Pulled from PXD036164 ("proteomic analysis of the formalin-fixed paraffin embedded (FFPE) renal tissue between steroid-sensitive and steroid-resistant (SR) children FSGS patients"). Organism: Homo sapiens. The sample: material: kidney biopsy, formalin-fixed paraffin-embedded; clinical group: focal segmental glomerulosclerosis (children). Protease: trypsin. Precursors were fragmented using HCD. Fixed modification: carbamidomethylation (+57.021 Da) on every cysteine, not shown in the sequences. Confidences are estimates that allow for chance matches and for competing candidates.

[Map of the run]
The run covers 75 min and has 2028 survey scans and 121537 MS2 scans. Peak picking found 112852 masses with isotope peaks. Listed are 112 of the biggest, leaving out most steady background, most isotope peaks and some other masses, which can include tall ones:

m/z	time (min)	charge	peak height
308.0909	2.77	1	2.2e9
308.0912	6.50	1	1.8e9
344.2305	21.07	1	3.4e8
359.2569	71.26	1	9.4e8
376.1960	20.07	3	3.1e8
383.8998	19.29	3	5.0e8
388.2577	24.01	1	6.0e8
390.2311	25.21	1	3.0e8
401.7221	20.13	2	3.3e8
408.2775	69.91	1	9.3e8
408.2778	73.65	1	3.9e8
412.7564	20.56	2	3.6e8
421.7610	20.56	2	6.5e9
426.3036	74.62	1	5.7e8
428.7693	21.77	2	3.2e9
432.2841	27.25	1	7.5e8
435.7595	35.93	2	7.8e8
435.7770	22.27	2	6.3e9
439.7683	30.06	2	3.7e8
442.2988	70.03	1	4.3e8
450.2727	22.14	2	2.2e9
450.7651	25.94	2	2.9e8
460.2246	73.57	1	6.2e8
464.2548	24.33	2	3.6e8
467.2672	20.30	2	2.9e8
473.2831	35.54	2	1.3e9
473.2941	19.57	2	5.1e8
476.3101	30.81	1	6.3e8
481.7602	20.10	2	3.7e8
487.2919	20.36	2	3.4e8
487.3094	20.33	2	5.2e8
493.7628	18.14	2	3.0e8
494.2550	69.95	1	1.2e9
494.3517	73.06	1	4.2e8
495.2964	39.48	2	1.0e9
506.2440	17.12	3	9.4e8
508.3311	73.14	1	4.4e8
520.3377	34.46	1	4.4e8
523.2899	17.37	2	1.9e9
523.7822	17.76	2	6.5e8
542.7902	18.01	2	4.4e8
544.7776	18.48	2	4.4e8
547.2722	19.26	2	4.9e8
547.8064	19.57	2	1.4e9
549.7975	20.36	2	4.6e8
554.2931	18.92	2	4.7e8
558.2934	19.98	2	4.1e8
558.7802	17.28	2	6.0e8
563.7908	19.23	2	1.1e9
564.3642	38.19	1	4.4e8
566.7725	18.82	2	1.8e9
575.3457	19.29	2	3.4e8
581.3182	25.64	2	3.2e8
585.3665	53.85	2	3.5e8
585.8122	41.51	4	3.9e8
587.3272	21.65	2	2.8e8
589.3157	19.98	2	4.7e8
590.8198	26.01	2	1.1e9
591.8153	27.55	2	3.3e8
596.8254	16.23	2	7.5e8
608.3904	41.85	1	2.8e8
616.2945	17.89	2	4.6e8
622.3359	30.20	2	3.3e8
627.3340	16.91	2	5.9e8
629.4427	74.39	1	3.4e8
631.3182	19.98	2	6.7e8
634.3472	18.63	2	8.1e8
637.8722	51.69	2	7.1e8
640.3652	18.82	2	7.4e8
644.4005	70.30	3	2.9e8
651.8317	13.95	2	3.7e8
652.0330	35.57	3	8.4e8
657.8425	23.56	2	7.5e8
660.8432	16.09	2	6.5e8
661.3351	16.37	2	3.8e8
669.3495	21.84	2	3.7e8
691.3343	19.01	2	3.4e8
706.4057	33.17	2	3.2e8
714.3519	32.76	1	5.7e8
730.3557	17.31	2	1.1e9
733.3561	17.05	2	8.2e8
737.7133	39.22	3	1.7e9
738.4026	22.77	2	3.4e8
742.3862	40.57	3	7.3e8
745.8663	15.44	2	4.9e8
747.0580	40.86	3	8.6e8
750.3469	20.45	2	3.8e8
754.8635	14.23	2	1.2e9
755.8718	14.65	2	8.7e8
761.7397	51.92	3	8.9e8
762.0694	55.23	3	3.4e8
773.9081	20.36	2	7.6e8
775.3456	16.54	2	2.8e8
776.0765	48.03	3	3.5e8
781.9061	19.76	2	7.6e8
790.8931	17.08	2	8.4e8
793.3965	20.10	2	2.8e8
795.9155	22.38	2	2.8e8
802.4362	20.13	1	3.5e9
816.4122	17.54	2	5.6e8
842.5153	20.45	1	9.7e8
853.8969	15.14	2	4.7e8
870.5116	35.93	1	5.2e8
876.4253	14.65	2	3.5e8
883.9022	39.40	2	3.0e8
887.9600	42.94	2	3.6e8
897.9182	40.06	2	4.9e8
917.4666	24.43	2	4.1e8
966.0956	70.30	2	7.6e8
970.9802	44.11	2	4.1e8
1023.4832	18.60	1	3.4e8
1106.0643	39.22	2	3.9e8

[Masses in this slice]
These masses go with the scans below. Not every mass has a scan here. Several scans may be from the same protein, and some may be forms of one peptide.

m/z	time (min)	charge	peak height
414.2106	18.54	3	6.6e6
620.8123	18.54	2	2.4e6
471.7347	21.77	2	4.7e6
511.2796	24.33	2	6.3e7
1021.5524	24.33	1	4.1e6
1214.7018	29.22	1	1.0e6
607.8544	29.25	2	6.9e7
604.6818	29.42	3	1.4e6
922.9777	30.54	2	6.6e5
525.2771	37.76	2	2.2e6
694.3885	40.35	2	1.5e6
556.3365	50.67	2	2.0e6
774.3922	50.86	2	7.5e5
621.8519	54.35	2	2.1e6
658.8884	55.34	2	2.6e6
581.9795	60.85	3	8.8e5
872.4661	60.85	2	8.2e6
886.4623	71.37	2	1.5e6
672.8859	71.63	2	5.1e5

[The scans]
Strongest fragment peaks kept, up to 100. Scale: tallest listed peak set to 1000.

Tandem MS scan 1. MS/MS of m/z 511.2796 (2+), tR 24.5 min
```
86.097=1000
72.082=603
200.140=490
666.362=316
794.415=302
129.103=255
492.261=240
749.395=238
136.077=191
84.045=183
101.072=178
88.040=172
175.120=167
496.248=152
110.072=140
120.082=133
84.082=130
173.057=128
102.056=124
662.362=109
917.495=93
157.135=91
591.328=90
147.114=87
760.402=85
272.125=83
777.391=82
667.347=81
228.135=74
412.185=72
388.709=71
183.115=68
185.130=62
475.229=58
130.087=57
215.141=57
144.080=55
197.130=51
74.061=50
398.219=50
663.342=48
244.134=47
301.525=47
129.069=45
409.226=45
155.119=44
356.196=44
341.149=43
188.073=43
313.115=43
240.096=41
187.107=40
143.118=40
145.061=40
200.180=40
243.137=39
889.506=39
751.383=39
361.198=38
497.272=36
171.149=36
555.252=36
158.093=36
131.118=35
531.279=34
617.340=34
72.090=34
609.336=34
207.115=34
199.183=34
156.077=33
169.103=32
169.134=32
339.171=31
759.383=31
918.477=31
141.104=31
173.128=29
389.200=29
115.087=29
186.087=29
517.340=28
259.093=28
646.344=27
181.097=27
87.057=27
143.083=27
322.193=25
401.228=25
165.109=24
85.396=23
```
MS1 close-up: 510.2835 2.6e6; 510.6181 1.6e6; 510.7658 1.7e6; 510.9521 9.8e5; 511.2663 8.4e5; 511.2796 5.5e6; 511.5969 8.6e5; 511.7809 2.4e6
Matched peaks: 84.045: imm. Q-NH3; 86.097: imm. L/I; 87.057: a1; 101.072: imm. Q; 120.082: imm. F; 158.093: y1-NH3; 175.120: y1; 200.140: a2; 228.135: b2; 322.193: y2; 339.171: b3-NH3; 356.196: b3; 388.709: y7-H2O(2+); 389.200: y7-NH3(2+); 409.226: y3; 496.248: y4; 591.328: y5-H2O; 609.336: y5; 666.362: y6; 777.391: y7-NH3; 794.415: y7; 889.506: y8-H2O
What it could be:
#1 NLQGISSFR [99%]
Source protein: Collagen alpha-2(VI) chain (COL6A2, P12110)

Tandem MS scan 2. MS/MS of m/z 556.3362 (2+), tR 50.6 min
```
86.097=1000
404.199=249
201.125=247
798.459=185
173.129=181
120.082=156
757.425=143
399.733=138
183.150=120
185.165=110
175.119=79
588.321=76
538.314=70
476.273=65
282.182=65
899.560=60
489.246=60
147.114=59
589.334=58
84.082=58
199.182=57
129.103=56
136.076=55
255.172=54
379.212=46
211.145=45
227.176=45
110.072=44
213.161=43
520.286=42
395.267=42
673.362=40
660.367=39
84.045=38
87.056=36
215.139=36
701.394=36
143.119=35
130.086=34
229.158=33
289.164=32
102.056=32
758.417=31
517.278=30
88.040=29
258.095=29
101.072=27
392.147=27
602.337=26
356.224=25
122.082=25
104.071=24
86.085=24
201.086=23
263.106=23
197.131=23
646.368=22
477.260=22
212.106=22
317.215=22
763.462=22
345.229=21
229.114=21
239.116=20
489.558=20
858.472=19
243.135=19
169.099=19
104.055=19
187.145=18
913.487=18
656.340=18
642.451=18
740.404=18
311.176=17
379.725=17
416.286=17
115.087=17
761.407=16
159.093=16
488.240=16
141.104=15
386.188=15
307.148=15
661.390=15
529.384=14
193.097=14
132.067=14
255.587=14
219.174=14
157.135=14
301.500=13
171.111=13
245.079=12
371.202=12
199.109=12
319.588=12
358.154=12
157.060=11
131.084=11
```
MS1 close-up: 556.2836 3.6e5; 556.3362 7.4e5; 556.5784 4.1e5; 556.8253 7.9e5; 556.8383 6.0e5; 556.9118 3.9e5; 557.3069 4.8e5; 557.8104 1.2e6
Matched peaks: 84.082: imm. K-NH3; 86.097: imm. L/I; 129.103: y1-H2O; 130.086: y1-NH3; 147.114: y1; 173.129: a2; 183.150: int. IP-CO; 199.182: int. II-CO; 201.125: b2; 211.145: int. IP; 227.176: int. II; 258.095: int. PC; 282.182: int. PLA; 307.148: y2; 386.188: y3-H2O; 395.267: int. IPLA; 399.733: y7(2+); 404.199: y3; 517.278: y4; 588.321: y5; 798.459: y7
What it could be:
#1 SIIPLALPCK [99%]
Source protein: Tensin-1 (TNS1, Q9HBL0)

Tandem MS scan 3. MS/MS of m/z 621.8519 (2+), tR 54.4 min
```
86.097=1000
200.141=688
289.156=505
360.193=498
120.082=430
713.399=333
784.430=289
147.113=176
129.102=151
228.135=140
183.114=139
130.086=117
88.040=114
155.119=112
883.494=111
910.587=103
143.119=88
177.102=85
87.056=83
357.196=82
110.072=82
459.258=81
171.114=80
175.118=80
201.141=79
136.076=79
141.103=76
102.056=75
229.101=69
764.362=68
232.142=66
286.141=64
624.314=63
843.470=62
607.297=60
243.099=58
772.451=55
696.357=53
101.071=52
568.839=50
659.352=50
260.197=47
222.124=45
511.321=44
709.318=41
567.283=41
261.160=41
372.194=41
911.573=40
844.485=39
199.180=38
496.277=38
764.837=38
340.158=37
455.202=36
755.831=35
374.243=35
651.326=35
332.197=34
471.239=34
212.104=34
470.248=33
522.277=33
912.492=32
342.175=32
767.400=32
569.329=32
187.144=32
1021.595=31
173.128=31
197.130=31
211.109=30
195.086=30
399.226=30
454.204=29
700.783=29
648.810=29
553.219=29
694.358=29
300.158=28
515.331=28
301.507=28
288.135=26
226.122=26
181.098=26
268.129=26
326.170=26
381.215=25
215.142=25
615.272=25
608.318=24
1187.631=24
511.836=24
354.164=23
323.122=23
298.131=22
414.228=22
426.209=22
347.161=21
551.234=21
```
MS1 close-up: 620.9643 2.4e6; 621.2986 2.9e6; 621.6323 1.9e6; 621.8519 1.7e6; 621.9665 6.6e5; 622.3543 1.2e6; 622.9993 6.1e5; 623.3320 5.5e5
Matched peaks: 86.097: imm. L/I; 87.056: imm. N; 101.071: imm. Q; 120.082: imm. F; 129.102: y1-H2O; 130.086: y1-NH3; 143.119: int. AV-CO; 147.113: y1; 171.114: int. AV; 200.141: int. NL-CO; 212.104: int. PN; 228.135: int. NL; 260.197: y2; 261.160: a2; 289.156: b2; 300.158: y5-NH3(2+); 332.197: a3; 342.175: b3-H2O; 357.196: y6(2+); 360.193: b3; 374.243: y3; 454.204: int. PNQN; 459.258: b4; 696.357: y6-NH3; 713.399: y6; 767.400: y7-NH3; 784.430: y7; 883.494: y8
What it could be:
#1 (+27.99)-LFAVAPNQNLK [90%]
Source protein: Collagen alpha-2(VI) chain (COL6A2, P12110)

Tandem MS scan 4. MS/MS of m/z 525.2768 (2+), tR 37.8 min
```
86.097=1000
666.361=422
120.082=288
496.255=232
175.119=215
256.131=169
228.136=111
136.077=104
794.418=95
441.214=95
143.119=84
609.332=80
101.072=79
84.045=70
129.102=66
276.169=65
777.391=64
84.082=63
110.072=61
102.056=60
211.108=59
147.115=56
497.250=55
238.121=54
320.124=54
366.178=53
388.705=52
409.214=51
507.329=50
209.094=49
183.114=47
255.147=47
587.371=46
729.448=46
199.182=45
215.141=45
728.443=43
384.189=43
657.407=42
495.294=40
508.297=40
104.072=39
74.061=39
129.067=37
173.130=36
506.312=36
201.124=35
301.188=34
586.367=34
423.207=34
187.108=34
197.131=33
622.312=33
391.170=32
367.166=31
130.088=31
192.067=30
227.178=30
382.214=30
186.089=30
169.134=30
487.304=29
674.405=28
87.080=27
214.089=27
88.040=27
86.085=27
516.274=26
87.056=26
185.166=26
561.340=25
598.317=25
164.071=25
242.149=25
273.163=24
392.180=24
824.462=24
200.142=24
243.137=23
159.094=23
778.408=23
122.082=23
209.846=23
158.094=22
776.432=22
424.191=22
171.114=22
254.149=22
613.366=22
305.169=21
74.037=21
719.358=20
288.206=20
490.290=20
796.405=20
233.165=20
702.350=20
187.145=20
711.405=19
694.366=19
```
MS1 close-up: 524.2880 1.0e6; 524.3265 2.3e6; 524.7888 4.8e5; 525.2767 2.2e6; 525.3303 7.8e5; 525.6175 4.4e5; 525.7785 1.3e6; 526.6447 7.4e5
Compared with scan 1, the neutral mass is about 27.99 Da heavier. The peaks in common include that scan's y1, y4, y5, y6 and y7. Moved by the same mass: scan 1's b2 to 256.131, b3 to 384.189.
Matched peaks: 84.045: imm. Q-NH3; 86.097: imm. L/I; 87.056: imm. N; 101.072: imm. Q; 120.082: imm. F; 143.119: int. GI-CO; 158.094: y1-NH3; 171.114: int. GI; 173.130: int. IS-CO; 175.119: y1; 183.114: int. IS-H2O; 186.089: int. QG; 201.124: int. IS; 228.136: a2; 238.121: b2-H2O; 242.149: int. LQ; 256.131: b2; 305.169: y5(2+); 366.178: b3-H2O; 367.166: b3-NH3; 384.189: b3; 388.705: y7-H2O(2+); 409.214: y3; 423.207: b4-H2O; 424.191: b4-NH3; 441.214: b4; 496.255: y4; 516.274: prec-H2O(2+); 609.332: y5; 666.361: y6; 777.391: y7-NH3; 794.418: y7
What it could be:
#1 (+27.99)-NLQGISSFR [80%]
Source protein: Collagen alpha-2(VI) chain (COL6A2, P12110), if the peptide is right

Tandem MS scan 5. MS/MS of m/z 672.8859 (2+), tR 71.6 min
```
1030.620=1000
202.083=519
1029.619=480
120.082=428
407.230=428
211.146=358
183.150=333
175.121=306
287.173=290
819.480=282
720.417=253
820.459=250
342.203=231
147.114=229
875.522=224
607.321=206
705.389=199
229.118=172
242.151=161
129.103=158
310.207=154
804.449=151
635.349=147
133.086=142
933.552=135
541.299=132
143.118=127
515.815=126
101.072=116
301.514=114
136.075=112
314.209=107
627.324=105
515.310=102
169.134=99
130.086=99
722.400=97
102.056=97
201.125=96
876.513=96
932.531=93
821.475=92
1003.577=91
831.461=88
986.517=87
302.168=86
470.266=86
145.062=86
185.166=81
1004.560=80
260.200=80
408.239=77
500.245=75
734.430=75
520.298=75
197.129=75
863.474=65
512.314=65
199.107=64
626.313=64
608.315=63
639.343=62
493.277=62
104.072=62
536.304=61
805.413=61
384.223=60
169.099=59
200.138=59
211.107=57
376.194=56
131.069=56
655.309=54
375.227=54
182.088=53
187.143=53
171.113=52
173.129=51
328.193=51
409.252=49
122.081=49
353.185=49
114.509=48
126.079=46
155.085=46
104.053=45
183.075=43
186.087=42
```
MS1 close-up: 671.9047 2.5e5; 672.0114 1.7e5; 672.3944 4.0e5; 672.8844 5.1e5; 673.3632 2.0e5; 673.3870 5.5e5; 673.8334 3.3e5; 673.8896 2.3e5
Matched peaks: 101.072: imm. Q; 129.103: y1-H2O; 130.086: y1-NH3; 136.075: imm. Y; 147.114: y1; 201.125: a2; 211.107: b2-H2O; 229.118: b2; 314.209: a3; 342.203: b3; 407.230: y3; 470.266: b4; 541.299: b5; 705.389: y6; 804.449: y7; 986.517: y9-NH3; 1003.577: y9
What it could be:
#1 (+27.99)-SLLQAVANLPYK [85%]
Source protein: Collagen alpha-1(XII) chain (COL12A1, Q99715)

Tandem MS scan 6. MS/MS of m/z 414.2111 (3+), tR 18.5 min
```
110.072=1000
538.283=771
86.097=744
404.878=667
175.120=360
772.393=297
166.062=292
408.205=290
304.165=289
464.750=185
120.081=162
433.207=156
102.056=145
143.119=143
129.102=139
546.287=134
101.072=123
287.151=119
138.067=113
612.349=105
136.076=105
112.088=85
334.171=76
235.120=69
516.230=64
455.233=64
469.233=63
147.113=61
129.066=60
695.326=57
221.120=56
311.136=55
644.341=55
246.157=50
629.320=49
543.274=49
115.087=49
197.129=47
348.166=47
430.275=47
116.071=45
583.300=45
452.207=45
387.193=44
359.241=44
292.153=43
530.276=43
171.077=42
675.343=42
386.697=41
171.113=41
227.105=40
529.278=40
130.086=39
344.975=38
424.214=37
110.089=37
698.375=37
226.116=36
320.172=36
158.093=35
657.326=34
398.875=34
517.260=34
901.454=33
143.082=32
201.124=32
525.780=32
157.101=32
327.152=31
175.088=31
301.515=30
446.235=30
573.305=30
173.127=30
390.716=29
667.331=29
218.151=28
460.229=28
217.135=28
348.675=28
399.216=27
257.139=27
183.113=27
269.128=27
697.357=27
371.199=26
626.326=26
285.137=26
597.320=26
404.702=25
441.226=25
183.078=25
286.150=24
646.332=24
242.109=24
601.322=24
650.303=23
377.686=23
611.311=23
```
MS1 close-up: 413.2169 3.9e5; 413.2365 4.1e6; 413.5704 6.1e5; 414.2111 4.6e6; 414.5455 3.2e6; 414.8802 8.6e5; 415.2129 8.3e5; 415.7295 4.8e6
Matched peaks: 86.097: imm. L/I; 102.056: imm. E; 110.072: imm. H; 112.088: imm. R-NH3; 120.081: imm. F; 138.067: a1; 158.093: y1-NH3; 166.062: b1; 175.120: y1; 226.116: b3-H2O(2+); 227.105: int. PE; 235.120: b3(2+); 285.137: a2; 286.150: y2-H2O; 304.165: y2; 348.166: b5(2+); 377.686: y6-H2O(2+); 386.697: y6(2+); 404.702: b6(2+); 408.205: prec-H2O(3+); 433.207: y3; 452.207: b3-NH3; 460.229: b7-H2O(2+); 464.750: y7(2+); 469.233: b3; 529.278: y8-H2O(2+); 530.276: int. FRPE; 538.283: y8(2+); 546.287: y4; 657.326: y5-H2O; 667.331: a5; 675.343: y5; 695.326: b5; 772.393: y6
What it could be:
#1 (+27.99)-HFRPELEER [85%]
Source protein: NADH dehydrogenase [ubiquinone] flavoprotein 1, mitochondrial (NDUFV1, P49821)

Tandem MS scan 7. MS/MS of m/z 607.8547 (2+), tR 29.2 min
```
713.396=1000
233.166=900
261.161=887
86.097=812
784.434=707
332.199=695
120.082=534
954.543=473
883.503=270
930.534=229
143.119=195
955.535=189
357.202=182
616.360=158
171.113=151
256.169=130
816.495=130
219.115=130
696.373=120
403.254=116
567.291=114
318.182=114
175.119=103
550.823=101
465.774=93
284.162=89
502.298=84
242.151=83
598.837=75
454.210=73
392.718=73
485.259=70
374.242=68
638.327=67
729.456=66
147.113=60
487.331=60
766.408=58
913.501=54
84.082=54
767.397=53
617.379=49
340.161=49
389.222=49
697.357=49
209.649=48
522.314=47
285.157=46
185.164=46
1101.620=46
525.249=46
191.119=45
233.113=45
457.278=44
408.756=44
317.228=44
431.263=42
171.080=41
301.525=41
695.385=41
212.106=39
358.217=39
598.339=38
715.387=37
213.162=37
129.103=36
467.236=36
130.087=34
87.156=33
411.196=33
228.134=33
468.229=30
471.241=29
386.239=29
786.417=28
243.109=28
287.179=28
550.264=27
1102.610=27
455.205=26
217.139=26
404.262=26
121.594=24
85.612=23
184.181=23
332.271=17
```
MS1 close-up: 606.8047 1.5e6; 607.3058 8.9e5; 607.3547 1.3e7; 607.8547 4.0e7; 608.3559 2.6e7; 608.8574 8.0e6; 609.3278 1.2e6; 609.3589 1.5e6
Against scan 3, this peptide measures about 27.99 Da lighter. Recurring here: that scan's y1, y3, y6(2+), y7 and y8. Moved by the same mass: scan 3's b2 to 261.161, b3 to 332.199, b4 to 431.263.
Matched peaks: 84.082: imm. K-NH3; 86.097: imm. L/I; 120.082: imm. F; 129.103: y1-H2O; 130.087: y1-NH3; 143.119: int. AV-CO; 147.113: y1; 171.113: int. AV; 191.119: int. FA-CO; 212.106: int. PN; 219.115: int. FA; 228.134: int. NL; 233.166: a2; 242.151: int. AVA; 243.109: int. NQ; 261.161: b2; 318.182: int. FAV; 332.199: b3; 340.161: int. PNQ; 357.202: y6(2+); 374.242: y3; 389.222: int. FAVA; 392.718: y7(2+); 431.263: b4; 454.210: int. PNQN; 502.298: b5; 567.291: int. PNQNL; 695.385: b7-H2O; 696.373: b7-NH3; 713.396: b7; 784.434: y7; 883.503: y8; 954.543: y9; 1101.620: y10
What it could be:
#1 LFAVAPNQNLK [99%]
Source protein: Collagen alpha-2(VI) chain (COL6A2, P12110)

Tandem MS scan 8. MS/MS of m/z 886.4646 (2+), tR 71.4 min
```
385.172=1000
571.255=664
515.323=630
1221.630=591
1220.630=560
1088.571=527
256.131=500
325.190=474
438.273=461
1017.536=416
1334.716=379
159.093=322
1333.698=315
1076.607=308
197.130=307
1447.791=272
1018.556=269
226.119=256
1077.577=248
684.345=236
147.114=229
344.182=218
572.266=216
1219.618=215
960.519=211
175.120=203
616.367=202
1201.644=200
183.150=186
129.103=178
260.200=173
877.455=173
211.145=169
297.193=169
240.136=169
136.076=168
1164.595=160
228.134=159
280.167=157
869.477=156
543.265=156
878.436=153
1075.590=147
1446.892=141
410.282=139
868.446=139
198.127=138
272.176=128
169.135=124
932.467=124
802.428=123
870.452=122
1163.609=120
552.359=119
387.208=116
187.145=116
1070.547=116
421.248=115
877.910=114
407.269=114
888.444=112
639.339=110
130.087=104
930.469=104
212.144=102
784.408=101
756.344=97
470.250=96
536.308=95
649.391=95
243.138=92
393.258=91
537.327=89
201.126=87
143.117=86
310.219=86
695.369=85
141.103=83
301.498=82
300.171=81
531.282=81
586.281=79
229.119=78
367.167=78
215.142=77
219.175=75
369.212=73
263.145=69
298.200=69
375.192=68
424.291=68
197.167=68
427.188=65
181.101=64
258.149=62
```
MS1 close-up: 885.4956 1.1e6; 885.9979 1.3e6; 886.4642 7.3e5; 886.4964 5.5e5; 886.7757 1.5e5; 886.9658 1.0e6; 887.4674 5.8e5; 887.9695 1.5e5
Matched peaks: 129.103: y1-H2O; 130.087: y1-NH3; 147.114: y1; 159.093: imm. W; 228.134: a2; 256.131: b2; 260.200: y2; 367.167: b3-H2O; 385.172: b3; 515.323: y5; 571.255: b4; 616.367: y6; 684.345: b5; 877.455: prec-H2O(2+); 960.519: y9; 1017.536: y10; 1070.547: y11-H2O; 1088.571: y11; 1201.644: y12
What it could be:
#1 (+27.99)-NLEWIAGGTWTPSALK [90%]
Source protein: Collagen alpha-2(VI) chain (COL6A2, P12110)

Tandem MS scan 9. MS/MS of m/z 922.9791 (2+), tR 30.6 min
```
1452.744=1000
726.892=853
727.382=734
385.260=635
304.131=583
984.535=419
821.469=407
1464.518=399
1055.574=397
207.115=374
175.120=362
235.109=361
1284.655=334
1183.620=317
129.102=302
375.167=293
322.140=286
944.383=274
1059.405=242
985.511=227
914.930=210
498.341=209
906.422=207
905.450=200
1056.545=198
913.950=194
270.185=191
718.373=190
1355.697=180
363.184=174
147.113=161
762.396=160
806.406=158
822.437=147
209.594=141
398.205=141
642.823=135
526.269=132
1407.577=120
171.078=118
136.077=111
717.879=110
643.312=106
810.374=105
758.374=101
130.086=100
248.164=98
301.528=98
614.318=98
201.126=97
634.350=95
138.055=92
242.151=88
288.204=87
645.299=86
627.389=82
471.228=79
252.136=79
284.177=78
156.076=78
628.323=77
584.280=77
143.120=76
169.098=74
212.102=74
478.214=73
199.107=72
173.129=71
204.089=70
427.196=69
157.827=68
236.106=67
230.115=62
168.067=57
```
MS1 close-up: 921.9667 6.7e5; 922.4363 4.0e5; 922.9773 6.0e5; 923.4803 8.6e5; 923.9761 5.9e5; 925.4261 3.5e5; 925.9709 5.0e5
Matched peaks: 136.077: imm. Y; 169.098: int. AP; 175.120: y1; 207.115: a2; 212.102: int. TQ-H2O; 230.115: int. TQ; 235.109: b2; 288.204: y2; 304.131: b3-H2O; 322.140: b3; 375.167: b4-H2O; 385.260: y3; 398.205: int. PATQ; 498.341: y4; 627.389: y5; 717.879: y13-H2O(2+); 718.373: y13-NH3(2+); 726.892: y13(2+); 762.396: y14(2+); 821.469: y7; 913.950: prec-H2O(2+); 984.535: y8; 1055.574: y9; 1183.620: y10; 1284.655: y11; 1355.697: y12; 1452.744: y13
What it could be:
#1 SFSAPATQAYGHEIPLR [99%]
Source protein: Tensin-1 (TNS1, Q9HBL0)

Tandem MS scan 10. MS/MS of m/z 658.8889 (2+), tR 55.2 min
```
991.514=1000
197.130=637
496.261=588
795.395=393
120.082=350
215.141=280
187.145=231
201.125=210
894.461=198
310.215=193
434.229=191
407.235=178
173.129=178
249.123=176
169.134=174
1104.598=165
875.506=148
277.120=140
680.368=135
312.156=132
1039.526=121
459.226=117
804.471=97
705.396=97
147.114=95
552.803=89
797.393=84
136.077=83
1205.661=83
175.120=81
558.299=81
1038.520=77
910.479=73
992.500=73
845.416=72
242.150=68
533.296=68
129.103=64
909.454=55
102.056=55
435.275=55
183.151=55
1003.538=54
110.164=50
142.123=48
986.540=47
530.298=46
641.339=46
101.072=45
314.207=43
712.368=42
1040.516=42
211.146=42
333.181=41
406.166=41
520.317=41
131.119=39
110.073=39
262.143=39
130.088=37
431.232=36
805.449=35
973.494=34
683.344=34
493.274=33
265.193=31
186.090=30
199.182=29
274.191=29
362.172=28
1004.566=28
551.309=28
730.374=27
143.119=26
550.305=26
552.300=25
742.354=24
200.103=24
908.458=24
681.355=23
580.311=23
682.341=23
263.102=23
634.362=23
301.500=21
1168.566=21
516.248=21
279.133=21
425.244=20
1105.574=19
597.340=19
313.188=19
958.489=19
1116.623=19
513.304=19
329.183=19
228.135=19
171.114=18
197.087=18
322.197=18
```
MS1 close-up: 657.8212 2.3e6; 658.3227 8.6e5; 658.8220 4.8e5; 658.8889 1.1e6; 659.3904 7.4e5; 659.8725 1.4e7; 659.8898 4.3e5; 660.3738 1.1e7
Compared with scan 5, this peptide measures about 27.99 Da lighter. The peaks in common include scan 5's y1, y3 and y6. Moved by the same mass: scan 5's b2 to 201.125, b3 to 314.207, b5 to 513.304.
Matched peaks: 101.072: imm. Q; 129.103: y1-H2O; 130.088: y1-NH3; 136.077: imm. Y; 147.114: y1; 173.129: a2; 201.125: b2; 314.207: b3; 407.235: y3; 425.244: b4-NH3; 513.304: b5; 520.317: y4; 550.305: y10-NH3(2+); 634.362: y5; 705.396: y6; 804.471: y7; 875.506: y8; 986.540: y9-NH3; 1003.538: y9; 1116.623: y10
What it could be:
#1 SLLQAVANLPYK [99%]
Source protein: Collagen alpha-1(XII) chain (COL12A1, Q99715)
Likely also present: ITLPVDFVTADK (2+, m/z 659.87): 215.141: b2; 262.143: y2; 333.181: y3; 434.229: y4; 533.296: y5; 680.368: y6; 795.395: y7; 894.461: y8; 991.514: y9; 1104.598: y10

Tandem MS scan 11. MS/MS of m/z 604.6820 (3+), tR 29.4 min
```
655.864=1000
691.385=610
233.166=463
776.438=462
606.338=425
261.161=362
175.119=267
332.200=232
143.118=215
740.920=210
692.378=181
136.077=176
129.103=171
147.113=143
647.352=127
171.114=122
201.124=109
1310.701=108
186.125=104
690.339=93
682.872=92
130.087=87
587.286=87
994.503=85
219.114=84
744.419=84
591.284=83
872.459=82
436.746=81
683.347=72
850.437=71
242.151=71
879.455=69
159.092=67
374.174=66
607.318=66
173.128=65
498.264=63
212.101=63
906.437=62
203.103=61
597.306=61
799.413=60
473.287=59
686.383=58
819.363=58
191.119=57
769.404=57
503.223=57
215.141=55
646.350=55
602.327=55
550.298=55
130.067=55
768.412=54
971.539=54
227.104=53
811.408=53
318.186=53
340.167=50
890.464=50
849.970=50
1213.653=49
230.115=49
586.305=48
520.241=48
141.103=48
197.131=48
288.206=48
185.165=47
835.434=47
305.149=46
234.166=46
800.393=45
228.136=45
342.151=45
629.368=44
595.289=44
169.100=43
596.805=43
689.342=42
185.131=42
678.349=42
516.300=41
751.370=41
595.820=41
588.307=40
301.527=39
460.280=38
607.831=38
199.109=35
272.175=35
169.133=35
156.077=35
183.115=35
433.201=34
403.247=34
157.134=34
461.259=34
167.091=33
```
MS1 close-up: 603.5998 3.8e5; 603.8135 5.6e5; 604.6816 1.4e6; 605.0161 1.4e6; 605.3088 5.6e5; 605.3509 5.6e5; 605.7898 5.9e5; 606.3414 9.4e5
Relative to scan 7, the neutral mass is about 597.33 Da heavier. Shared peaks include that scan's b2 and b3. Shifted by that mass, divided by the ion's charge: scan 7's y6(2+) to 655.864 (y11(2+) here), y7(2+) to 691.385 (y12(2+) here).
Matched peaks: 141.103: int. AP-CO; 143.118: int. AV-CO; 169.100: int. AP; 171.114: int. AV; 175.119: y1; 191.119: int. FA-CO; 219.114: int. FA; 228.136: int. NL; 233.166: a2; 242.151: int. AVA; 261.161: b2; 288.206: y2; 332.200: b3; 473.287: y4; 602.327: y5; 647.352: y11-NH3(2+); 655.864: y11(2+); 682.872: y12-NH3(2+); 691.385: y12(2+); 740.920: y13(2+); 776.438: y14(2+); 849.970: y15(2+); 1213.653: y10
What it could be:
#1 LFAVAPNQNLK(+14.02)EQGLR [80%]
Source protein: Collagen alpha-2(VI) chain (COL6A2, P12110), if the peptide is right

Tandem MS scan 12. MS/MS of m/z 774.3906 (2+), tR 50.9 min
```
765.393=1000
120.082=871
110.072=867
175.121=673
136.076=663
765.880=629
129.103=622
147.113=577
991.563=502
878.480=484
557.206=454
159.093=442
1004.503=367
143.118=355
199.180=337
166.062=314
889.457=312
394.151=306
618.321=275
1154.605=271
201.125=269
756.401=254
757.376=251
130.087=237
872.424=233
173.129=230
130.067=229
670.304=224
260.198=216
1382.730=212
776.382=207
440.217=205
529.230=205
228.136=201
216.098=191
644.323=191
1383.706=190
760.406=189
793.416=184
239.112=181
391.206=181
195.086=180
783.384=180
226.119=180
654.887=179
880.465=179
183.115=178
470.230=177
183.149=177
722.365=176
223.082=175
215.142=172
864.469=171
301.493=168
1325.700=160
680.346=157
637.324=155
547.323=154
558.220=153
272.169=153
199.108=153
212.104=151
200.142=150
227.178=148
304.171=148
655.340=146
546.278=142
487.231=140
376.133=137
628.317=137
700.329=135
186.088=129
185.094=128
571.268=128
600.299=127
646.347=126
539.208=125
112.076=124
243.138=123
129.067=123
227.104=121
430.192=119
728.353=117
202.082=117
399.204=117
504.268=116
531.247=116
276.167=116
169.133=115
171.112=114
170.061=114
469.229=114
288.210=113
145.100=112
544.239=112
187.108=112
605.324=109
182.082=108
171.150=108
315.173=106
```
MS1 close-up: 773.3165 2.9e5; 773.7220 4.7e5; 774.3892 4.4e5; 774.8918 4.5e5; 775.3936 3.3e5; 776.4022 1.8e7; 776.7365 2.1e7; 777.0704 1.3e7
Matched peaks: 110.072: imm. H; 120.082: imm. F; 136.076: imm. Y; 166.062: b1; 175.121: y1; 195.086: a2; 223.082: b2; 376.133: b4-H2O; 394.151: b4; 504.268: y4; 539.208: b5-H2O; 557.206: b5; 600.299: y5-H2O; 618.321: y5; 670.304: b6; 765.393: y6; 765.880: prec-NH3(2+); 783.384: b7; 878.480: y7; 991.563: y8; 1154.605: y9; 1325.700: y11; 1382.730: y12
What it could be:
#1 (+27.99)-HGGNYLLFNLSER [85%]
Source protein: Tensin-1 (TNS1, Q9HBL0)

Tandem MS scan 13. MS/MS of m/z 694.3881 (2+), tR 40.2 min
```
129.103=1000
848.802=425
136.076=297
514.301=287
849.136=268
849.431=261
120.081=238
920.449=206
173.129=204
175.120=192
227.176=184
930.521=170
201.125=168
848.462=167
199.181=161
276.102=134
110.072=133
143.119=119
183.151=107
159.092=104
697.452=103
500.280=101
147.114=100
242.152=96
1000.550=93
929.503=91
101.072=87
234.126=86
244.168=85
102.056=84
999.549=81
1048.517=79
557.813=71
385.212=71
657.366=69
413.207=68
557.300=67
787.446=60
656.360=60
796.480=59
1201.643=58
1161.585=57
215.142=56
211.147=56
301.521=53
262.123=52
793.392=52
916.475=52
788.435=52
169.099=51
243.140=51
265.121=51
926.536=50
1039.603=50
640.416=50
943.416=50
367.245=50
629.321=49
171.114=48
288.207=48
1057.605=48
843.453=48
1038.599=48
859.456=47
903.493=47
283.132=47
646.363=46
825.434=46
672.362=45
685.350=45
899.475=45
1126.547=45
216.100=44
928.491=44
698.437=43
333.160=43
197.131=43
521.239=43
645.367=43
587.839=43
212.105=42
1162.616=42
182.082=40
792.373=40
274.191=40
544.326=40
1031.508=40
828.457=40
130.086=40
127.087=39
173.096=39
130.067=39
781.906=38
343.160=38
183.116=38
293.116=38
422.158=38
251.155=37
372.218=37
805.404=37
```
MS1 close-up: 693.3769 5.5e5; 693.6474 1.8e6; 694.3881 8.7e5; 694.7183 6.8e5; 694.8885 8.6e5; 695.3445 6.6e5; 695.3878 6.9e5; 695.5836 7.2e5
Matched peaks: 101.072: imm. Q; 102.056: imm. E; 136.076: imm. Y; 175.120: y1; 199.181: a2; 227.176: b2; 288.207: y2; 514.301: y4; 629.321: y5; 792.373: y6; 920.449: y8; 1048.517: y9; 1161.585: y10
What it could be:
#1 LLLQAGYDPELR [99%]
Source protein: Protein phosphatase 1 regulatory subunit 12C (PPP1R12C, Q9BZL4)

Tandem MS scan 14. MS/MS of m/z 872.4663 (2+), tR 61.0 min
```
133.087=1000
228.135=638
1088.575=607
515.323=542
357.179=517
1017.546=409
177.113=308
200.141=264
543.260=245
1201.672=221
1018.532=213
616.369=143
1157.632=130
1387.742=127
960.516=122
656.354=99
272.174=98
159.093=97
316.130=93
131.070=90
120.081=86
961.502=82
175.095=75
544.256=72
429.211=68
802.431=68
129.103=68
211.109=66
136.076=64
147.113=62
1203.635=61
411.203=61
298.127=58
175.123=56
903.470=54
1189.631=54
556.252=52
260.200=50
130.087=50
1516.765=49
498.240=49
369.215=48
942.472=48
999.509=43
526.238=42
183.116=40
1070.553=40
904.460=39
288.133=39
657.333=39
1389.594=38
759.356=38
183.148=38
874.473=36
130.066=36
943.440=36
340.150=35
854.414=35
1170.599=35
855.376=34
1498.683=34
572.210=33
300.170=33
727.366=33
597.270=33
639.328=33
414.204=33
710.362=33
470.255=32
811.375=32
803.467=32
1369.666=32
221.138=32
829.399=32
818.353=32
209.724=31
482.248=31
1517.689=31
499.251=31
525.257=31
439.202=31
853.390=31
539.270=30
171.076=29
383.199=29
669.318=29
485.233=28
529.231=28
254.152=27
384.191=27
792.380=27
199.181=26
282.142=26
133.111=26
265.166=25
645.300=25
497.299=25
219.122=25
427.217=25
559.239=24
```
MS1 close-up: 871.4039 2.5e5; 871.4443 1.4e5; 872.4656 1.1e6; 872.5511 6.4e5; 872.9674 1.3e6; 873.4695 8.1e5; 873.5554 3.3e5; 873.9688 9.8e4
Relative to scan 8, this peptide measures about 28.00 Da lighter. Shared peaks include scan 8's y1, y2, y5, y6, y9, y10 and y11. Shifted by that mass: that scan's b2 to 228.135, b3 to 357.179, b4 to 543.260.
Matched peaks: 129.103: y1-H2O; 130.087: y1-NH3; 147.113: y1; 159.093: imm. W; 200.141: a2; 211.109: b2-NH3; 228.135: b2; 260.200: y2; 288.133: int. TW; 300.170: int. WI; 316.130: int. EW; 340.150: b3-NH3; 357.179: b3; 369.215: int. PSAL; 497.299: y5-H2O; 515.323: y5; 526.238: b4-NH3; 543.260: b4; 616.369: y6; 710.362: b6-NH3; 727.366: b6; 802.431: y7; 942.472: b9; 960.516: y9; 999.509: y10-H2O; 1017.546: y10; 1070.553: y11-H2O; 1088.575: y11; 1201.672: y12; 1387.742: y13; 1516.765: y14
What it could be:
#1 NLEWIAGGTWTPSALK [99%]
Source protein: Collagen alpha-2(VI) chain (COL6A2, P12110)

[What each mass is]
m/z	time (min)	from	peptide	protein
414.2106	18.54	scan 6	(+27.99)-HFRPELEER	NDUFV1
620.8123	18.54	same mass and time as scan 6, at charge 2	(+27.99)-HFRPELEER	NDUFV1
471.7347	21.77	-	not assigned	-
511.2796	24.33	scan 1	NLQGISSFR	COL6A2
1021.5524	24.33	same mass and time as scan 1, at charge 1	NLQGISSFR	COL6A2
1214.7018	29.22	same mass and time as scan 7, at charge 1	LFAVAPNQNLK	COL6A2
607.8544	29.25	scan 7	LFAVAPNQNLK	COL6A2
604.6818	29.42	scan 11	LFAVAPNQNLK(+14.02)EQGLR (uncertain)	COL6A2, if the peptide is right
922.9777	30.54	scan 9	SFSAPATQAYGHEIPLR	TNS1
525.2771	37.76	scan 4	(+27.99)-NLQGISSFR (uncertain)	COL6A2, if the peptide is right
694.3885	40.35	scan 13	LLLQAGYDPELR	PPP1R12C
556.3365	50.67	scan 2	SIIPLALPCK	TNS1
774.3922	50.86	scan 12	(+27.99)-HGGNYLLFNLSER	TNS1
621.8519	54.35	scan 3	(+27.99)-LFAVAPNQNLK	COL6A2
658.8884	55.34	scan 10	SLLQAVANLPYK	COL12A1
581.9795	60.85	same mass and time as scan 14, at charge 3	NLEWIAGGTWTPSALK	COL6A2
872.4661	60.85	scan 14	NLEWIAGGTWTPSALK	COL6A2
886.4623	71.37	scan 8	(+27.99)-NLEWIAGGTWTPSALK	COL6A2
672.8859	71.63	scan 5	(+27.99)-SLLQAVANLPYK	COL12A1

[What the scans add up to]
- Scans 1, 3, 7, 8 and 14: 3 peptides of Collagen alpha-2(VI) chain (COL6A2, P12110). These scans cover residues 121-129, 187-197 and 693-708 of its 1019 residues. Scans 4 and 11 may belong here too.
- Scans 2, 9 and 12: 3 peptides of Tensin-1 (TNS1, Q9HBL0). These scans cover residues 176-188, 1150-1166 and 1662-1671 of its 1839 residues.